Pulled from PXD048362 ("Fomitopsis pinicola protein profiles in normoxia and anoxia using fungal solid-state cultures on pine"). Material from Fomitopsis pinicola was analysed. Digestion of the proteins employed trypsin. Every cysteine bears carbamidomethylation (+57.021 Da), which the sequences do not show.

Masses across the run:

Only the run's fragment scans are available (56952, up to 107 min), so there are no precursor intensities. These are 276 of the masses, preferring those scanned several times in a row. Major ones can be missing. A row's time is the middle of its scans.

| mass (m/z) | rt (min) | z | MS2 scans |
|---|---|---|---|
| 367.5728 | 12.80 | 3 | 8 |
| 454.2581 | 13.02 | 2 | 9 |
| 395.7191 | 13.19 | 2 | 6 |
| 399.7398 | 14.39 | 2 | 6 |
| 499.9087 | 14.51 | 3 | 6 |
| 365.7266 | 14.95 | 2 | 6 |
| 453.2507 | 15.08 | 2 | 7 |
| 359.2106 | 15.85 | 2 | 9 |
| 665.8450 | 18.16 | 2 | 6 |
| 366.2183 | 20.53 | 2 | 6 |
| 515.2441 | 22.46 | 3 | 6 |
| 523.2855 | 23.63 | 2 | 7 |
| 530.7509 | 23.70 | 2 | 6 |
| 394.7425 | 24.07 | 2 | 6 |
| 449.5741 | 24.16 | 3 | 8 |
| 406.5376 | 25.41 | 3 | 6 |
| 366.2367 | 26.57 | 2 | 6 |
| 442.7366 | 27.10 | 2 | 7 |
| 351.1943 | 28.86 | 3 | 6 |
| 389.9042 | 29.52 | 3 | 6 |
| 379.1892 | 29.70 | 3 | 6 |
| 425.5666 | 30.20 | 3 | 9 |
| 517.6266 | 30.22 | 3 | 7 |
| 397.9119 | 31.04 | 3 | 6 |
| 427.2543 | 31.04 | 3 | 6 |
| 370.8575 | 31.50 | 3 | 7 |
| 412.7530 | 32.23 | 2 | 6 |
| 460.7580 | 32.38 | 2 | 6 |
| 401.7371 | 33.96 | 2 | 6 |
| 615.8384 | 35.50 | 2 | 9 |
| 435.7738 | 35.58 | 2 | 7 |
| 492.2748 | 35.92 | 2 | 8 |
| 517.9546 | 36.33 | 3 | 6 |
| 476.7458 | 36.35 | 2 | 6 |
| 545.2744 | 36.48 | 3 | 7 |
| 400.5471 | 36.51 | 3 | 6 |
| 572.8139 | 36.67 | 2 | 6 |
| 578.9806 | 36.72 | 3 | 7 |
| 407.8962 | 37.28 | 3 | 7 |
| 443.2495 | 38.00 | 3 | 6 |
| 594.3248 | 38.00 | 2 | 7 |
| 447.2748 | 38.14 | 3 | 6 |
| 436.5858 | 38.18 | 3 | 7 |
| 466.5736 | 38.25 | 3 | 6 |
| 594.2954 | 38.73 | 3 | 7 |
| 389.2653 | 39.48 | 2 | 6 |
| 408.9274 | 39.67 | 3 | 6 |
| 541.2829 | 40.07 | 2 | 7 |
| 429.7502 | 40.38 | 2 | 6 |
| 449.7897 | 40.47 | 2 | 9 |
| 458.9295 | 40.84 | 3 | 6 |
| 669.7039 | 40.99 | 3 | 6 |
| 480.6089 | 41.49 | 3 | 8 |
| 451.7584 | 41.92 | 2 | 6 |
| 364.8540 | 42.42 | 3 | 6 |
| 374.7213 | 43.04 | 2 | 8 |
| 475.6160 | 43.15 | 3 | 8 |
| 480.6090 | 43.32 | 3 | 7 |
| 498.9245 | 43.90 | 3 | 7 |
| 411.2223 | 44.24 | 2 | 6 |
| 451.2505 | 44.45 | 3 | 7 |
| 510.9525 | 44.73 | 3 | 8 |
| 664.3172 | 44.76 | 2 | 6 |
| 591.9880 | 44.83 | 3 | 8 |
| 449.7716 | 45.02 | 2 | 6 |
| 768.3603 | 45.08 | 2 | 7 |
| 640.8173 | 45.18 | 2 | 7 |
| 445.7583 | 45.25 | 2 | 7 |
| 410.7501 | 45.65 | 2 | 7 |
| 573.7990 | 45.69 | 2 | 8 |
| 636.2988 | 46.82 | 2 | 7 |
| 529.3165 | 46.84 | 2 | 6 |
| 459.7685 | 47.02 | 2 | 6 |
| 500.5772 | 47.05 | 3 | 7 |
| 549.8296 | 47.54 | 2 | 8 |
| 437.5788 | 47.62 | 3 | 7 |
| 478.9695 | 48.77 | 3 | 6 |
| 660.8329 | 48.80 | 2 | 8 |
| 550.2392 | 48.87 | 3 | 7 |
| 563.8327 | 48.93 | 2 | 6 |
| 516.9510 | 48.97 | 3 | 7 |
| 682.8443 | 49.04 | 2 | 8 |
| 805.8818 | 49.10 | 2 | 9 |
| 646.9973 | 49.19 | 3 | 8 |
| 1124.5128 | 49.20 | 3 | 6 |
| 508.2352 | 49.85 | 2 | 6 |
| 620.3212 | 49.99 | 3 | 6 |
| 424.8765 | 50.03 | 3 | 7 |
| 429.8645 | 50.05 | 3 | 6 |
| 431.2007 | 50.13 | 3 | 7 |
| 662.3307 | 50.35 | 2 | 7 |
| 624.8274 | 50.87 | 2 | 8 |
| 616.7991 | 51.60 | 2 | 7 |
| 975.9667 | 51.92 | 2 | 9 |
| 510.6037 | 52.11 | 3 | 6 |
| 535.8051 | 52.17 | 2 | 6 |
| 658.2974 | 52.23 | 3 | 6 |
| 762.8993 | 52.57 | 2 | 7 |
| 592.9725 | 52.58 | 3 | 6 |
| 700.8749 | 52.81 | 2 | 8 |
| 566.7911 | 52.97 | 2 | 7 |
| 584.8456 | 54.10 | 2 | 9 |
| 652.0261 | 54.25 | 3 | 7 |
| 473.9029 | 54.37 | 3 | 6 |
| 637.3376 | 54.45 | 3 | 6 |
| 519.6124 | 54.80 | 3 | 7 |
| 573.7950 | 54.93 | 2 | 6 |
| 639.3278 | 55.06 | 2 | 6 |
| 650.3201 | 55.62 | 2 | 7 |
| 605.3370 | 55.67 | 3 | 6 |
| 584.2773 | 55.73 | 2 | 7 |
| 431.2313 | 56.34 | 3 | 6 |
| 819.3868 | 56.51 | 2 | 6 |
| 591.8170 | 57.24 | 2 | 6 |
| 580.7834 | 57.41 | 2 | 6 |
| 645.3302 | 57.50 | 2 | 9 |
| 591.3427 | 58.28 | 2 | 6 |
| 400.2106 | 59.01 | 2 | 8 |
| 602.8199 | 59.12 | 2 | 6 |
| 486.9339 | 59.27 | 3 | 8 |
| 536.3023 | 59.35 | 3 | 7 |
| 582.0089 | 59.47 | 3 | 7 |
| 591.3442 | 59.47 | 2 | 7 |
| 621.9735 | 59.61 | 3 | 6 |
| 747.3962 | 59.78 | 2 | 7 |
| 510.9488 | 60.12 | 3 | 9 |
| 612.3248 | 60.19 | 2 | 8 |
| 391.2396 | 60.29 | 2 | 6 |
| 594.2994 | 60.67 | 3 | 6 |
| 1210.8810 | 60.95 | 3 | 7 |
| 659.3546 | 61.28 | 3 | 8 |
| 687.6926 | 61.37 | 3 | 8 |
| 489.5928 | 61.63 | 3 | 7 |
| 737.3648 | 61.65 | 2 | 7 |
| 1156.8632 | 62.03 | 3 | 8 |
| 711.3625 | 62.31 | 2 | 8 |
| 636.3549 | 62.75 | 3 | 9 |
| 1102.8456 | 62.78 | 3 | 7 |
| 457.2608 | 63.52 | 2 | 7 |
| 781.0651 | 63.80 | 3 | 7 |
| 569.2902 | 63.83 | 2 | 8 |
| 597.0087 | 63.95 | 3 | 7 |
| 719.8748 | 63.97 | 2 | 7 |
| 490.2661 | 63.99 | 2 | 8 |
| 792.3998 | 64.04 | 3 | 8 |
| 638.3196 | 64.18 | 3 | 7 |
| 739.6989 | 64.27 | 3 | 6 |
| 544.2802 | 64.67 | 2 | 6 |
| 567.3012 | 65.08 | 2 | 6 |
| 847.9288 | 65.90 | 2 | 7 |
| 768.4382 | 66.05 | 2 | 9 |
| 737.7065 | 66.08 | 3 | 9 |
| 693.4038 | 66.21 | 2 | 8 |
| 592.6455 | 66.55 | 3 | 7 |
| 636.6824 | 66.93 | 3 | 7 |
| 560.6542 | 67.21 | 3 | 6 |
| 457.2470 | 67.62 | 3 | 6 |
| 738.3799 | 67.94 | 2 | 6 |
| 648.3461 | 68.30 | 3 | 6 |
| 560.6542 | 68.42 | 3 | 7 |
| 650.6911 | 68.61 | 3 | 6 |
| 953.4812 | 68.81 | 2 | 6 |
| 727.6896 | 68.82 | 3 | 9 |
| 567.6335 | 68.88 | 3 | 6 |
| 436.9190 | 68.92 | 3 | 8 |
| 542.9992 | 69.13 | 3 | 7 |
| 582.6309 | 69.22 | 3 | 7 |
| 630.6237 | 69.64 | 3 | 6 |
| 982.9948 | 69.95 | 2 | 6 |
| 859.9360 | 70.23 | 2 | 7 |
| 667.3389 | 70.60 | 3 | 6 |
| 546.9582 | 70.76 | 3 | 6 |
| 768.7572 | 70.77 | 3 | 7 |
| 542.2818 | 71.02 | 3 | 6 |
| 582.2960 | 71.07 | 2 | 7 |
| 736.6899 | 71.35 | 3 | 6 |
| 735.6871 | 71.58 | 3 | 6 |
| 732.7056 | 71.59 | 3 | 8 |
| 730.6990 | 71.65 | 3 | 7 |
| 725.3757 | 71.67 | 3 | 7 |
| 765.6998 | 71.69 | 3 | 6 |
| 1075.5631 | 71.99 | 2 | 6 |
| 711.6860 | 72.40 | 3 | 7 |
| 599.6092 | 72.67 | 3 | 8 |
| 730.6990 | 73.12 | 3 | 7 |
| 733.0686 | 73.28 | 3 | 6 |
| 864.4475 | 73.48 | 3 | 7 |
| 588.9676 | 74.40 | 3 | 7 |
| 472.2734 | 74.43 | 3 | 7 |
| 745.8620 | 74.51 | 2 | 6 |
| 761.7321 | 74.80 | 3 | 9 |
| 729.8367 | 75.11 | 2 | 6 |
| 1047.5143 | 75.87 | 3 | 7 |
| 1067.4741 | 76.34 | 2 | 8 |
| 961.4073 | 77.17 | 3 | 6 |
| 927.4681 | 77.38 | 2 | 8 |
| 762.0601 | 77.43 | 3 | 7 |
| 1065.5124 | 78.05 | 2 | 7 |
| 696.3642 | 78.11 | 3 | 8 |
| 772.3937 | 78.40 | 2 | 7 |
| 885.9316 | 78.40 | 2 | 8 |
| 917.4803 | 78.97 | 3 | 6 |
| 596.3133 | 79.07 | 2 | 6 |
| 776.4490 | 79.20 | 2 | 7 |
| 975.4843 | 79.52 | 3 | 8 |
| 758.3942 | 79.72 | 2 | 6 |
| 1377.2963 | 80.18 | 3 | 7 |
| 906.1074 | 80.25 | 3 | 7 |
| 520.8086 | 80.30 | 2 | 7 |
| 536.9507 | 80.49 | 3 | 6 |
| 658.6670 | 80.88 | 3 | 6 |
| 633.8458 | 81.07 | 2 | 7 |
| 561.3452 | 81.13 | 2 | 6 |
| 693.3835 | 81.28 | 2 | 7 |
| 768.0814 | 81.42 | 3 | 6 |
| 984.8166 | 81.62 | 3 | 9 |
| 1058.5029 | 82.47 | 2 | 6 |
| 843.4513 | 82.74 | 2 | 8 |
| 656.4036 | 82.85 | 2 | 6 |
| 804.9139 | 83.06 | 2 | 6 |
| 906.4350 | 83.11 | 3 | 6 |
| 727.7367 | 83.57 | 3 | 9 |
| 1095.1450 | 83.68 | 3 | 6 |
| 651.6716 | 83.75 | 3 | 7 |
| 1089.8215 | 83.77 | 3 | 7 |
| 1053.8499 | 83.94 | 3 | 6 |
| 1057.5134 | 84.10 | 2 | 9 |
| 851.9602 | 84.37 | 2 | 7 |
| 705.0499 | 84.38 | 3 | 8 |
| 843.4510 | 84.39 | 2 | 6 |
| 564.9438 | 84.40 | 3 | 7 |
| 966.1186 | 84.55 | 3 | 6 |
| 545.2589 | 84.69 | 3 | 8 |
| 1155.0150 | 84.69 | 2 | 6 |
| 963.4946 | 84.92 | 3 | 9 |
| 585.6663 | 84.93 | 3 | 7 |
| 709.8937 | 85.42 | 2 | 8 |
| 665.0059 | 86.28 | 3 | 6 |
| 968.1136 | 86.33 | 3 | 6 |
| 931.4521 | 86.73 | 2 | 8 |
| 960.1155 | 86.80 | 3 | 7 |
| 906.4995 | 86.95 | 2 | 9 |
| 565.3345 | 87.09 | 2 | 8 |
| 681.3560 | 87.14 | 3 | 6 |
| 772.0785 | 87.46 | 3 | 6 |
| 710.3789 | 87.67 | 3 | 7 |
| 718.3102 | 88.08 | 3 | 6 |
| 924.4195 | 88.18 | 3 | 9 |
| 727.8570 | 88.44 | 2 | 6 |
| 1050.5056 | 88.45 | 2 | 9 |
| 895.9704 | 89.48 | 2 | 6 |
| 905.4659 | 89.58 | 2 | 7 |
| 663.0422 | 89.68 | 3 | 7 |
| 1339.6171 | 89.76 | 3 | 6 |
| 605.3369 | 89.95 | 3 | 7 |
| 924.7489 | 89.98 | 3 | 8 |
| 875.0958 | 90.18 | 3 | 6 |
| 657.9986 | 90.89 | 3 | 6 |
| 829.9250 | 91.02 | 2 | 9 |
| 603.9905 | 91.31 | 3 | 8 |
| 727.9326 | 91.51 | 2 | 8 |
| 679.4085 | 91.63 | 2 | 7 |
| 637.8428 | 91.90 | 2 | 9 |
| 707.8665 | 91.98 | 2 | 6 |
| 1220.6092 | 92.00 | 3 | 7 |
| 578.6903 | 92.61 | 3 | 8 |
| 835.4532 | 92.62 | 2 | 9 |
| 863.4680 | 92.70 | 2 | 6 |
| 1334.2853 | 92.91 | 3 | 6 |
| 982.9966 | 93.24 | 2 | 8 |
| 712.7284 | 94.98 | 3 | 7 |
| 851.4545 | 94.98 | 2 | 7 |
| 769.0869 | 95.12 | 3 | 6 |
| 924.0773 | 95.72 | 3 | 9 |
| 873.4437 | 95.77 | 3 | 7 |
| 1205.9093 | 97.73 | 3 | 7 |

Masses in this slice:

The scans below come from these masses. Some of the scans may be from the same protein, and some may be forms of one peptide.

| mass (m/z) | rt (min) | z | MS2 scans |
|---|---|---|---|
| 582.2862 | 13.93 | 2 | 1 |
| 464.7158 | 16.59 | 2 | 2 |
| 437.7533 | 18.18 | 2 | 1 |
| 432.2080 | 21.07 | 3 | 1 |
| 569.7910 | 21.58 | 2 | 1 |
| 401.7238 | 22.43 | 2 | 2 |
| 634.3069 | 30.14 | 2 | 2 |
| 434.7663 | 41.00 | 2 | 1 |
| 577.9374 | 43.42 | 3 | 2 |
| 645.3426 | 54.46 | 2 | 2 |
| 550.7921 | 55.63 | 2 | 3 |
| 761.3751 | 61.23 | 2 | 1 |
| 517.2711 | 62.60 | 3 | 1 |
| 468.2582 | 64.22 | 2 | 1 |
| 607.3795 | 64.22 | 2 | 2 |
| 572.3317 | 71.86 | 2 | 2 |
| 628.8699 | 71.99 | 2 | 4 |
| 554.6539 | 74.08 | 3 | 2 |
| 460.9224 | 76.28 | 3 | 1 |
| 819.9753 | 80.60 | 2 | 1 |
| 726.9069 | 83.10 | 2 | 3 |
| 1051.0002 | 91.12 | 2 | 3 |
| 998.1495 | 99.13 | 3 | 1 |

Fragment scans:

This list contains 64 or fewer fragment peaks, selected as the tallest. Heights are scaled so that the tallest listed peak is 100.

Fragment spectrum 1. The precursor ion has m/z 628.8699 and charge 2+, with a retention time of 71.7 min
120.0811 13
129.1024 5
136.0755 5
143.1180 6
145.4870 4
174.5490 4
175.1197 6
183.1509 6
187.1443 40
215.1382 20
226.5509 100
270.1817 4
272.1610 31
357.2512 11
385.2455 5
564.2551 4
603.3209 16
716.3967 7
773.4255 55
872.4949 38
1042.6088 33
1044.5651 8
Peak labels: 175.1197: y_1+ +R | 603.3209: y_6+ | 716.3967: y_7+ +L | 773.4255: y_8+ +G | 872.4949: y_9+ +V | 1042.6088: y_11+ +GL | 215.1382: b_2+ +TL | 272.1610: b_3+ +G | 385.2455: b_4+ +L | 187.1443: a_2+ | 357.2512: a_4+ | 270.1817: GLV internal
Best candidate: TLGLVGLGNLGSR, 99%

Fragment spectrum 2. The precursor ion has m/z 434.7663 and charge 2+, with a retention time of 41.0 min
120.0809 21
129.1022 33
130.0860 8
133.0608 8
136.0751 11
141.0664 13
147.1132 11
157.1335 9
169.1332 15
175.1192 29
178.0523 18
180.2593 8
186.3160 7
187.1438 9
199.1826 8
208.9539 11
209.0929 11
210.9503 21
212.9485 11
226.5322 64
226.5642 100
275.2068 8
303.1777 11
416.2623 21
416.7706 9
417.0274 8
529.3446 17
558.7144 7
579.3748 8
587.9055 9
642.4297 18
Peak labels: 175.1192: y_1+ +R | 303.1777: y_2+ +Q | 416.2623: y_3+ +L | 529.3446: y_4+ +L | 642.4297: y_5+ +L | 209.0929: b_2-H2O+
Best candidate: EPLLLQR, 99%

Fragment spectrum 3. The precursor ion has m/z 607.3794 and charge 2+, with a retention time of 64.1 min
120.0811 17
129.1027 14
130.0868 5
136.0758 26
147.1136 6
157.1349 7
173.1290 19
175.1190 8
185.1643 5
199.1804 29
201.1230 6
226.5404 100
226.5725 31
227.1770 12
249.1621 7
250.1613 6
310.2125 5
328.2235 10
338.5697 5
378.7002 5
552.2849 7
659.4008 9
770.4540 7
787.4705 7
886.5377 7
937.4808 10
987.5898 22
Peak labels: 147.1136: y_1+ +K | 659.4008: y_6+ | 787.4705: y_7+ +Q | 886.5377: y_8+ +V | 987.5898: y_9+ +T | 227.1770: b_2+ +LI | 328.2235: b_3+ +T | 129.1027: y_1-H2O+ | 130.0868: y_1-NH3+ | 770.4540: y_7-NH3+ | 310.2125: b_3-H2O+ | 199.1804: a_2+
Best candidate: LITVQLANTLK, 99%

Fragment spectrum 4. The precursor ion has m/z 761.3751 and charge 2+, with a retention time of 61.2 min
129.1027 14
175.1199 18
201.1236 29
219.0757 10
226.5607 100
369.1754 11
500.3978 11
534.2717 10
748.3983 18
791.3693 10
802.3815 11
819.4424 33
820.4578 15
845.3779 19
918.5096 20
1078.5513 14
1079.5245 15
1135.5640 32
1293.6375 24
Peak labels: 175.1199: y_1+ +R | 534.2717: y_4+ +EMV | 748.3983: y_6+ +TL | 819.4424: y_7+ +A | 918.5096: y_8+ +V | 1078.5513: y_9+ +C | 1135.5640: y_10+ +G | 1293.6375: y_12+ +SA | 369.1754: b_4-H2O+ | 201.1236: a_2+
Best candidate: EVSAGCVATLEMVR, 99%

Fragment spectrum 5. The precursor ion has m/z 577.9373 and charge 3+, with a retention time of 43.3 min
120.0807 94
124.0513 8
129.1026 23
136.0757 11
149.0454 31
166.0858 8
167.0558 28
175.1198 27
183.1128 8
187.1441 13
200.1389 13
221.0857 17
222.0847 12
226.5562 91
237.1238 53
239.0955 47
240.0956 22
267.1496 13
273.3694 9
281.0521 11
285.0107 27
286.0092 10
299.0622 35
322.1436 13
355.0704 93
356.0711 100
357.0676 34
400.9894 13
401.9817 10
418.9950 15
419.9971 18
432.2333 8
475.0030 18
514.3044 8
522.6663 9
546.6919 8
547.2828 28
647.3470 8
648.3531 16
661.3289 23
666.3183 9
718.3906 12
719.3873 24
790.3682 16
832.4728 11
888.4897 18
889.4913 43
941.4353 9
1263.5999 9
Peak labels: 175.1198: y_1+ +R | 547.2828: y_5+ | 661.3289: y_6+ +N | 790.3682: y_7+ +E | 666.3183: b_5+ | 237.1238: y_4-NH3++ | 267.1496: a_2+ | 120.0807: imm(F)
Best candidate: FFKQDFEENGSLDR, 90%

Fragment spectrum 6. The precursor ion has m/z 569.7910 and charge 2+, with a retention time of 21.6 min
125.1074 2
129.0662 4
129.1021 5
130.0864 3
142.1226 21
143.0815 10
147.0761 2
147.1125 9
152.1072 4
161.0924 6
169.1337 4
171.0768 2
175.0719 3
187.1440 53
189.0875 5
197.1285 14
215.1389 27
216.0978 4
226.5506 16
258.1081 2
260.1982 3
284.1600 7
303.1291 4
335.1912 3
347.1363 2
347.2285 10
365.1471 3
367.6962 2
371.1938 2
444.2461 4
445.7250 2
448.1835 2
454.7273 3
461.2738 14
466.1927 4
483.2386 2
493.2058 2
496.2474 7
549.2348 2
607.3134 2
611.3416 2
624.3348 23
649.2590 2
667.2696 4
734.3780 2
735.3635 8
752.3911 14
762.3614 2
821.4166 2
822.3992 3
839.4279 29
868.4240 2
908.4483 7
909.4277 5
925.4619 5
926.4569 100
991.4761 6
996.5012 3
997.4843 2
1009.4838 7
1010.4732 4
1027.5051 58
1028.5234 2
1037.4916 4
Peak labels: 147.1125: y_1+ +K | 335.1912: y_3+ +ST | 611.3416: y_5+ +YI | 925.4619: y_9+ | 996.5012: y_10+ +A | 143.0815: b_2+ +AA | 129.1021: y_1-H2O+ | 130.0864: y_1-NH3+ | 908.4483: y_9-NH3+ | 454.7273: y_9-NH3++
Best candidate: AAAGGAEYISTK, 90%

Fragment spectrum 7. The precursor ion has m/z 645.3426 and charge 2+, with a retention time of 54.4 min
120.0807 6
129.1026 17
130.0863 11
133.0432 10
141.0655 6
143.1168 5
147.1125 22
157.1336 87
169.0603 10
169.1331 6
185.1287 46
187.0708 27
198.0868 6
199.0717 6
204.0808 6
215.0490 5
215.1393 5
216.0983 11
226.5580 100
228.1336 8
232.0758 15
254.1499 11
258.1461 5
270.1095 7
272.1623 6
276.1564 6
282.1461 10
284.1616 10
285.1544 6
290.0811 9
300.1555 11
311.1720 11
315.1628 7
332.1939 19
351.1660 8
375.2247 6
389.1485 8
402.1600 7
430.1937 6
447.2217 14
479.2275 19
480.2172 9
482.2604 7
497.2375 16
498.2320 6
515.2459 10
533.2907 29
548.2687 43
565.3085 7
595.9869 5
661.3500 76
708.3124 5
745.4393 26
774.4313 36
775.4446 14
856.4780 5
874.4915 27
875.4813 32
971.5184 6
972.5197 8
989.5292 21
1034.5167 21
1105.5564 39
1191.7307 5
Peak labels: 147.1125: y_1+ +K | 276.1564: y_2+ +E | 375.2247: y_3+ +V | 533.2907: y_5+ +GT | 745.4393: y_7+ +VL | 874.4915: y_8+ +E | 1034.5167: y_9+ +C | 1105.5564: y_10+ +A | 185.1287: b_2+ +AI | 129.1026: y_1-H2O+ | 130.0863: y_1-NH3+ | 258.1461: y_2-H2O+ | 856.4780: y_8-H2O+ | 157.1336: a_2+ | 254.1499: LGT-H2O internal | 272.1623: LGT internal | 389.1485: CEV internal | 133.0432: imm(C(cam))
Best candidate: AIACEVLGTVEK, 99%
Apparently also in the isolation window: EGLNTILTDNAK, charge 2, m/z 644.84; its peaks: 187.0708: b_2+ | 300.1555: b_3+ | 332.1939: y_3+ | 447.2217: y_4+ | 515.2459: b_5+ | 548.2687: y_5+ | 661.3500: y_6+ | 774.4313: y_7+ | 875.4813: y_8+ | 989.5292: y_9+

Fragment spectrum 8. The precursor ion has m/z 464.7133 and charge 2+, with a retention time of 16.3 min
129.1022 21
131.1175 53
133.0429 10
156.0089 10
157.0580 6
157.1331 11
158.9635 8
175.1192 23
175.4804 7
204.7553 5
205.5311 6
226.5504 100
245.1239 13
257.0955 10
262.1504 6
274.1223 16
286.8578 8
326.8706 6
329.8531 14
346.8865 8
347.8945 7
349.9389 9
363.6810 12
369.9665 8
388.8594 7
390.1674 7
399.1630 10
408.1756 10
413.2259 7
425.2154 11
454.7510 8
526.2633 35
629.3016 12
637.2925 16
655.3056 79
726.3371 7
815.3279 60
Peak labels: 175.1192: y_1+ +R | 262.1504: y_2+ +S | 425.2154: y_3+ +Y | 526.2633: y_4+ +T | 655.3056: y_5+ +E | 408.1756: y_6++ +C | 274.1223: b_2+ +LC | 245.1239: y_2-NH3+ | 637.2925: y_5-H2O+ | 399.1630: y_6-H2O++ | 133.0429: imm(C(cam))
Best candidate: LCETYSR, 99%

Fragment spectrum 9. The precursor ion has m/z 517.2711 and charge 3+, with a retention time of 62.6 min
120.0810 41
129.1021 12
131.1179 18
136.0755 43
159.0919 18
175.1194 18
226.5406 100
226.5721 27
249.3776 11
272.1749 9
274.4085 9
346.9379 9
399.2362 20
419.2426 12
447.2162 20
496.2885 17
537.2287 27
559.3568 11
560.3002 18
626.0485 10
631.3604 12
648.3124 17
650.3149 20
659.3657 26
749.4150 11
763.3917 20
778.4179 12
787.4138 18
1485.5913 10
Peak labels: 175.1194: y_1+ +R | 537.2287: y_4+ +CAM | 650.3149: y_5+ +I | 763.3917: y_6+ +I | 399.2362: b_3+ +RLE | 496.2885: b_4+ +P | 787.4138: b_6+ +YQ | 136.0755: imm(Y)
Best candidate: RLEPYQIICAMR, 99%

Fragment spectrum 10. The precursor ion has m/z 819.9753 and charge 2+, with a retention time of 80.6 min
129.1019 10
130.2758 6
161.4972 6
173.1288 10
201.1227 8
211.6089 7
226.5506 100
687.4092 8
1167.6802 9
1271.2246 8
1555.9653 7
Peak labels: 687.4092: y_6+ | 1167.6802: y_11+ | 201.1227: b_2+ +TV | 129.1019: y_1-H2O+ | 173.1288: a_2+
Best candidate: TVSAINGPLVVLDNVK, 60%

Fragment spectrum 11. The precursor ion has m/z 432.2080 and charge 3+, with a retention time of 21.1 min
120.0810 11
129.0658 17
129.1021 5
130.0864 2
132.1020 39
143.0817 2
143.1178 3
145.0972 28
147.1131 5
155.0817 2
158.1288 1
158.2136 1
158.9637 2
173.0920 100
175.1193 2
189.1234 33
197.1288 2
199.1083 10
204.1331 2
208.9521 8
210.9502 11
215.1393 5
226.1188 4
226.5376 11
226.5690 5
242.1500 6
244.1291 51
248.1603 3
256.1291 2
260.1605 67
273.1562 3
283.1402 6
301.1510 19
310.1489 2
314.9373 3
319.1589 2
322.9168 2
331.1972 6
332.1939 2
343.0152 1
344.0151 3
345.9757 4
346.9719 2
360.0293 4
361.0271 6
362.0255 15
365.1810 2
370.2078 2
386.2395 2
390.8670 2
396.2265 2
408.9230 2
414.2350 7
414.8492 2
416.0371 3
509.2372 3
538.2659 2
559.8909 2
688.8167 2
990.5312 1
Peak labels: 147.1131: y_1+ +K | 365.1810: y_3+ +SM | 509.2372: y_5+ +GS | 173.0920: b_2+ +AT | 310.1489: b_3+ +H | 538.2659: b_5+ +VE | 129.1021: y_1-H2O+ | 130.0864: y_1-NH3+ | 155.0817: b_2-H2O+ | 145.0972: a_2+ | 120.0810: imm(F)
Best candidate: ATHVEFTGSSMK, 95%

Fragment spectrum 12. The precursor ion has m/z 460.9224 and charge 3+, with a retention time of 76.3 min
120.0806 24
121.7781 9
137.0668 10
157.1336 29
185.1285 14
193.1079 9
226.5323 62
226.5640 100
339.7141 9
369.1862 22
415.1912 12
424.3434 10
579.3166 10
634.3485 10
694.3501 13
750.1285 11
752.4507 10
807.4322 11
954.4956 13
Peak labels: 579.3166: y_4+ | 694.3501: y_5+ +D | 807.4322: y_6+ +L | 954.4956: y_7+ +F | 634.3485: y_10++ +ALE | 185.1285: b_2+ +LA | 157.1336: a_2+ | 120.0806: imm(F)
Best candidate: LALEFLDKFER, 99%

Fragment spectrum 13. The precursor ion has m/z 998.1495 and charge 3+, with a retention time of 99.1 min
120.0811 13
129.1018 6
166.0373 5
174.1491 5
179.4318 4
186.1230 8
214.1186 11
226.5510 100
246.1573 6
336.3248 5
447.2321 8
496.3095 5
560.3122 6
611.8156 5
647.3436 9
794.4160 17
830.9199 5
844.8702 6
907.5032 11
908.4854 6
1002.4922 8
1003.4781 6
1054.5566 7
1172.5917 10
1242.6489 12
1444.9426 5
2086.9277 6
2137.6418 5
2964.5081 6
Peak labels: 447.2321: y_4+ | 560.3122: y_5+ +L | 647.3436: y_6+ +S | 794.4160: y_7+ +F | 907.5032: y_8+ +L | 1054.5566: y_9+ +F | 1242.6489: y_11+ +TS | 214.1186: b_2+ +NV | 186.1230: a_2+ | 120.0811: imm(F)
Best candidate: NVIDEYENFNSPVSAATSFLFSLASNR, 45%; alternatively NVIDEYENFNSPVSAATSFLFSIASNR, 45%
Mass alone cannot separate the I and L versions.

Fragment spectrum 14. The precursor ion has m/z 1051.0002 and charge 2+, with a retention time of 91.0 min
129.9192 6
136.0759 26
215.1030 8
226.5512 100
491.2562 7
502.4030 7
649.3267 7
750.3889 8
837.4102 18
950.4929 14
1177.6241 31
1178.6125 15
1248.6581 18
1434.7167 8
Peak labels: 1177.6241: y_10+ | 1248.6581: y_11+ +A | 1434.7167: y_13+ +GE
Best candidate: FTGCSLGEAIKCATFNPAR with an M+1 precursor, 60%

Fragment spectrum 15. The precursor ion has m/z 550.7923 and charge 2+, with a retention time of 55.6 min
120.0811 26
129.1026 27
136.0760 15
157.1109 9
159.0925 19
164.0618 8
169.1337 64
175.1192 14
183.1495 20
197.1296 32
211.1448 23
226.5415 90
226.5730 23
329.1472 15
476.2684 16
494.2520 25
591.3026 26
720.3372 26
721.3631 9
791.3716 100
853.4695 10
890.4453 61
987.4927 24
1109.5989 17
Peak labels: 175.1192: y_1+ +R | 476.2684: y_4+ +MLG | 591.3026: y_5+ +D | 720.3372: y_6+ +E | 791.3716: y_7+ +A | 890.4453: y_8+ +V | 987.4927: y_9+ +P | 494.2520: y_9++ | 211.1448: b_2+ +LP | 183.1495: a_2+ | 169.1337: PV-CO internal | 197.1296: PV internal
Best candidate: LPVAEDMLGR, 99%

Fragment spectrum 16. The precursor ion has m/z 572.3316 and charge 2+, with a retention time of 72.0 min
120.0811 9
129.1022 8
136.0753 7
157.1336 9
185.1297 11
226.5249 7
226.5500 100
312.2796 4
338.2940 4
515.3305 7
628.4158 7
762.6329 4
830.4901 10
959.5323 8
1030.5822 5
Peak labels: 515.3305: y_4+ | 628.4158: y_5+ +L | 830.4901: y_7+ +AM | 959.5323: y_8+ +E | 1030.5822: y_9+ +A | 185.1297: b_2+ +LA | 157.1336: a_2+
Best candidate: LAEAMLLNLR, 99%

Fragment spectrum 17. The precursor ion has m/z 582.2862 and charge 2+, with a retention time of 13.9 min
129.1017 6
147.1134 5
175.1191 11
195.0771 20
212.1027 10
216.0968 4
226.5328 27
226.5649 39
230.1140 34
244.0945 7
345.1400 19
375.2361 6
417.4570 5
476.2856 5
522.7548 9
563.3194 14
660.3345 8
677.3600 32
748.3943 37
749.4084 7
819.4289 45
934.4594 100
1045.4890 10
Peak labels: 175.1191: y_1+ +R | 375.2361: y_3+ +SL | 476.2856: y_4+ +T | 563.3194: y_5+ +S | 677.3600: y_6+ +N | 748.3943: y_7+ +A | 819.4289: y_8+ +A | 934.4594: y_9+ +D | 230.1140: b_2+ +TQ | 345.1400: b_3+ +D | 660.3345: y_6-NH3+ | 1045.4890: y_10-NH3+ | 522.7548: y_10-H2O++ | 212.1027: b_2-H2O+ | 216.0968: QD-CO internal | 244.0945: QD internal
Best candidate: TQDAANSTSLR, 99%

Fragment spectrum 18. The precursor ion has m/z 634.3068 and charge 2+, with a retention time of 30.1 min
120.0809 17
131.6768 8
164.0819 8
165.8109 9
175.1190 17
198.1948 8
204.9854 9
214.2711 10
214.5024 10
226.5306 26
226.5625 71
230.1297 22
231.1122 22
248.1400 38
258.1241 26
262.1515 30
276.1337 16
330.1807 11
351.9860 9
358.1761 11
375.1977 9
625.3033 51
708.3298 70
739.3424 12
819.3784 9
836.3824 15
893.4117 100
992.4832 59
Peak labels: 175.1190: y_1+ +R | 262.1515: y_2+ +S | 708.3298: y_6+ | 836.3824: y_7+ +Q | 893.4117: y_8+ +G | 992.4832: y_9+ +V | 276.1337: b_2+ +QF | 375.1977: b_3+ +V | 258.1241: b_2-H2O+ | 358.1761: b_3-NH3+ | 248.1400: a_2+ | 625.3033: prec-H2O++ | 120.0809: imm(F)
Best candidate: QFVGQGPYESR, 99%

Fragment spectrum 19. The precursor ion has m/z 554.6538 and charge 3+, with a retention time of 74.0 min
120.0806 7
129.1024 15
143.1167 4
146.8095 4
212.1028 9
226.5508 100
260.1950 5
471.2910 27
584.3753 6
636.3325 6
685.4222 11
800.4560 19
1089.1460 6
Peak labels: 260.1950: y_2+ +LK | 471.2910: y_4+ +PN | 584.3753: y_5+ +L | 685.4222: y_6+ +T | 800.4560: y_7+ +D | 636.3325: b_6+ | 129.1024: y_1-H2O+ | 120.0806: imm(F)
Best candidate: TKFTASLLDTLPNLK, 90%

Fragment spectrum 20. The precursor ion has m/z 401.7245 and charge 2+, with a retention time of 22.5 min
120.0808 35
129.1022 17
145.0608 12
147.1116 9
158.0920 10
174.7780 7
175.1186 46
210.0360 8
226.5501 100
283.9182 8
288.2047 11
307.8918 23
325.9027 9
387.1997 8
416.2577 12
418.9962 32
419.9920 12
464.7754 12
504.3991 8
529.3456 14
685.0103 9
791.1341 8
Peak labels: 175.1186: y_1+ +R | 288.2047: y_2+ +I | 416.2577: y_3+ +Q | 529.3456: y_4+ +L | 145.0608: b_2+ +SG | 158.0920: y_1-NH3+
Best candidate: SGELQIR, 99%

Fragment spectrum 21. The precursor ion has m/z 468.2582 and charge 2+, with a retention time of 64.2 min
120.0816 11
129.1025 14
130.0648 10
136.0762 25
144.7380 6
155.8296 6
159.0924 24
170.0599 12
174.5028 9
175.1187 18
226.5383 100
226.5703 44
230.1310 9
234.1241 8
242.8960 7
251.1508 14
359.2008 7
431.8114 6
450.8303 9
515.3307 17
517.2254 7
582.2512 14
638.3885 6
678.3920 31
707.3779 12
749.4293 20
Peak labels: 175.1187: y_1+ +R | 515.3307: y_5+ | 678.3920: y_6+ +Y | 749.4293: y_7+ +A | 230.1310: a_2+ | 136.0762: imm(Y) | 159.0924: imm(W)
Best candidate: WAYGILGR, 99%

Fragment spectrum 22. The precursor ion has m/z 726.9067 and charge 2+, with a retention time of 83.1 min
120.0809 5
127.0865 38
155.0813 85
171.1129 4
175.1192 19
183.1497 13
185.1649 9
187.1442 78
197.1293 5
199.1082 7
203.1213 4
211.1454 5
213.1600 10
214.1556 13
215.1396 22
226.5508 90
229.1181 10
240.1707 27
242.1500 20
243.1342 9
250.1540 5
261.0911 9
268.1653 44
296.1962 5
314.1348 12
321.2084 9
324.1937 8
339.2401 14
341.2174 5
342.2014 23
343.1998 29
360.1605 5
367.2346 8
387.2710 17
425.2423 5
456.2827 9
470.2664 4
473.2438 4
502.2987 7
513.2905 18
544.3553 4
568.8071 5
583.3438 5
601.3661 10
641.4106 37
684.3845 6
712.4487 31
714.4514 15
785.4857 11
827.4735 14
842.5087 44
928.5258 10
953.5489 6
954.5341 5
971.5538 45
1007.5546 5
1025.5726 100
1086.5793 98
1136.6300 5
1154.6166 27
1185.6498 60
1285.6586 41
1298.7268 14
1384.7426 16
Peak labels: 175.1192: y_1+ +R | 387.2710: y_3+ +VL | 502.2987: y_4+ +D | 601.3661: y_5+ +V | 714.4514: y_6+ +L | 785.4857: y_7+ +A | 842.5087: y_8+ +G | 971.5538: y_9+ +E | 1086.5793: y_10+ +D | 1185.6498: y_11+ +V | 1298.7268: y_12+ +I | 155.0813: b_2+ +GP | 268.1653: b_3+ +I | 367.2346: b_4+ +V | 953.5489: y_9-H2O+ | 954.5341: y_9-NH3+ | 250.1540: b_3-H2O+ | 127.0865: a_2+ | 240.1707: a_3+ | 339.2401: a_4+ | 183.1497: PI-CO internal | 185.1649: IV-CO internal | 211.1454: PI internal | 213.1600: IV internal | 242.1500: GAL internal | 341.2174: GALV internal | 425.2423: PIVD internal
Best candidate: GPIVDEGALVDVLR, 99%
Apparently also in the isolation window: TIQLVELVMEPTDAPGALKR, charge 3, m/z 727.74; its peaks: 215.1396: b_2+ | 343.1998: b_3+ | 456.2827: b_4+ | 544.3553: y_5+ | 641.4106: y_6+ | 712.4487: y_7+ | 827.4735: y_8+ | 928.5258: y_9+ | 1025.5726: y_10+ | 1154.6166: y_11+ | 1285.6586: y_12+

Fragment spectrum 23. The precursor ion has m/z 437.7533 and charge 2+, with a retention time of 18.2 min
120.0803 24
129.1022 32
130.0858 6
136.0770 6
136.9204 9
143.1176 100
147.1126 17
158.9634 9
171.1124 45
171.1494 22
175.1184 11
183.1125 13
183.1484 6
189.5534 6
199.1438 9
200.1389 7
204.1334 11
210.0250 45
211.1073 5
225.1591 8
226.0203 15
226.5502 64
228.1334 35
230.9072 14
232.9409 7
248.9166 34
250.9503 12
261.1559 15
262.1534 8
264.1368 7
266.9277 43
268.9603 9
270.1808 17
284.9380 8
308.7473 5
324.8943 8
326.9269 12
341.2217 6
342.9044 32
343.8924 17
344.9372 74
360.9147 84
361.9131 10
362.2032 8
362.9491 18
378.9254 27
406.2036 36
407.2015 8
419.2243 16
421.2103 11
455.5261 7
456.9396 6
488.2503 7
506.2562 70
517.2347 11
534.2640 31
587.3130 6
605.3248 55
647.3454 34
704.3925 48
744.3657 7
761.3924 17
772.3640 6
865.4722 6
Peak labels: 147.1126: y_1+ +K | 204.1334: y_2+ +G | 261.1559: y_3+ +G | 362.2032: y_4+ +T | 419.2243: y_5+ +G | 506.2562: y_6+ +S | 605.3248: y_7+ +V | 704.3925: y_8+ +V | 171.1124: b_2+ +GI | 270.1808: b_3+ +V | 129.1022: y_1-H2O+ | 130.0858: y_1-NH3+ | 488.2503: y_6-H2O+ | 587.3130: y_7-H2O+ | 143.1176: a_2+
Best candidate: GIVVSGTGGK, 99%
Apparently also in the isolation window: LNLQGSSR, charge 2, m/z 437.74; its peaks: 175.1184: y_1+ | 228.1334: b_2+ | 406.2036: y_4+ | 534.2640: y_5+ | 647.3454: y_6+ | 761.3924: y_7+

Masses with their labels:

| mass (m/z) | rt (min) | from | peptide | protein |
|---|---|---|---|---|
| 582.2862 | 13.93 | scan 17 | TQDAANSTSLR | Importin N-terminal domain-containing protein (S8FW71) |
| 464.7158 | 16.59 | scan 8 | LCETYSR | Importin N-terminal domain-containing protein (S8FW71) |
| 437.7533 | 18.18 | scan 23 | GIVVSGTGGK | D-isomer specific 2-hydroxyacid dehydrogenase NAD-binding domain-containing protein (S8EL00) |
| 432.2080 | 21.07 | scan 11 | ATHVEFTGSSMK | Vacuolar proton pump subunit B (S8EQK6) |
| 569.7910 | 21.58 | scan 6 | AAAGGAEYISTK | D-isomer specific 2-hydroxyacid dehydrogenase NAD-binding domain-containing protein (S8EL00) |
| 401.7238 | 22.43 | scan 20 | SGELQIR | Importin N-terminal domain-containing protein (S8FW71) |
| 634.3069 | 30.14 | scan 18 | QFVGQGPYESR | Vacuolar proton pump subunit B (S8EQK6) |
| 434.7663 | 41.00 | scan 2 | EPLLLQR | alpha-1,2-Mannosidase (S8FI35) |
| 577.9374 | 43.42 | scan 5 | FFKQDFEENGSLDR | Vacuolar proton pump subunit B (S8EQK6) |
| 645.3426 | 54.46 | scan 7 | AIACEVLGTVEK | Importin N-terminal domain-containing protein (S8FW71) |
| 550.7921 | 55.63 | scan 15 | LPVAEDMLGR | Vacuolar proton pump subunit B (S8EQK6) |
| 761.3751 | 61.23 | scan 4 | EVSAGCVATLEMVR | Importin N-terminal domain-containing protein (S8FW71) |
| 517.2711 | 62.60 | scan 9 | RLEPYQIICAMR | D-isomer specific 2-hydroxyacid dehydrogenase NAD-binding domain-containing protein (S8EL00) |
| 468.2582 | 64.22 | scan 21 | WAYGILGR | Importin N-terminal domain-containing protein (S8FW71) |
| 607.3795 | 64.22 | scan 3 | LITVQLANTLK | Importin N-terminal domain-containing protein (S8FW71) |
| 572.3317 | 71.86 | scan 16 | LAEAMLLNLR | Importin N-terminal domain-containing protein (S8FW71) |
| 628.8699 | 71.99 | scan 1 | TLGLVGLGNLGSR | D-isomer specific 2-hydroxyacid dehydrogenase NAD-binding domain-containing protein (S8EL00) |
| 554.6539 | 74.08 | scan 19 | TKFTASLLDTLPNLK | D-isomer specific 2-hydroxyacid dehydrogenase NAD-binding domain-containing protein (S8EL00) |
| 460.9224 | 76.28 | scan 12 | LALEFLDKFER | Vacuolar proton pump subunit B (S8EQK6) |
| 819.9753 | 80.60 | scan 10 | TVSAINGPLVVLDNVK (uncertain) | Vacuolar proton pump subunit B (S8EQK6), if the peptide is right |
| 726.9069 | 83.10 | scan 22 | GPIVDEGALVDVLR | D-isomer specific 2-hydroxyacid dehydrogenase NAD-binding domain-containing protein (S8EL00) |
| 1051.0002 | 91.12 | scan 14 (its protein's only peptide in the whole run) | FTGCSLGEAIKCATFNPAR with an M+1 precursor (uncertain) | Carbohydrate esterase family 9 protein (A0A165M9E0), if the peptide is right (rests on one peptide) |
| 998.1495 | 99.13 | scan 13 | NVIDEYENFNSPVSAATSFLFSLASNR (I or L uncertain) | Importin N-terminal domain-containing protein (S8FW71) |

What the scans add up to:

- Scans 1, 6, 9, 19, 22 and 23: 6 peptides of D-isomer specific 2-hydroxyacid dehydrogenase NAD-binding domain-containing protein (FOMPIDRAFT_51222, S8EL00, Fomitopsis schrenkii). These scans cover residues 50-61, 64-78, 99-108, 153-165, 189-200 and 244-257 of its 305 residues.
- Scans 3, 4, 7, 8, 13, 16, 17, 20 and 21: 9 peptides of Importin N-terminal domain-containing protein (FOMPIDRAFT_1139559, S8FW71, Fomitopsis schrenkii). These scans cover residues 23-29, 107-117, 146-159, 267-274, 387-413, 483-494, 594-600, 770-779 and 796-806 of its 1042 residues.
- Scans 5, 11, 12, 15 and 18: 5 peptides of Vacuolar proton pump subunit B (FOMPIDRAFT_1021534, S8EQK6, Fomitopsis schrenkii). These scans cover residues 94-115, 229-242 and 436-457 of its 517 residues. Scan 10 may belong here too.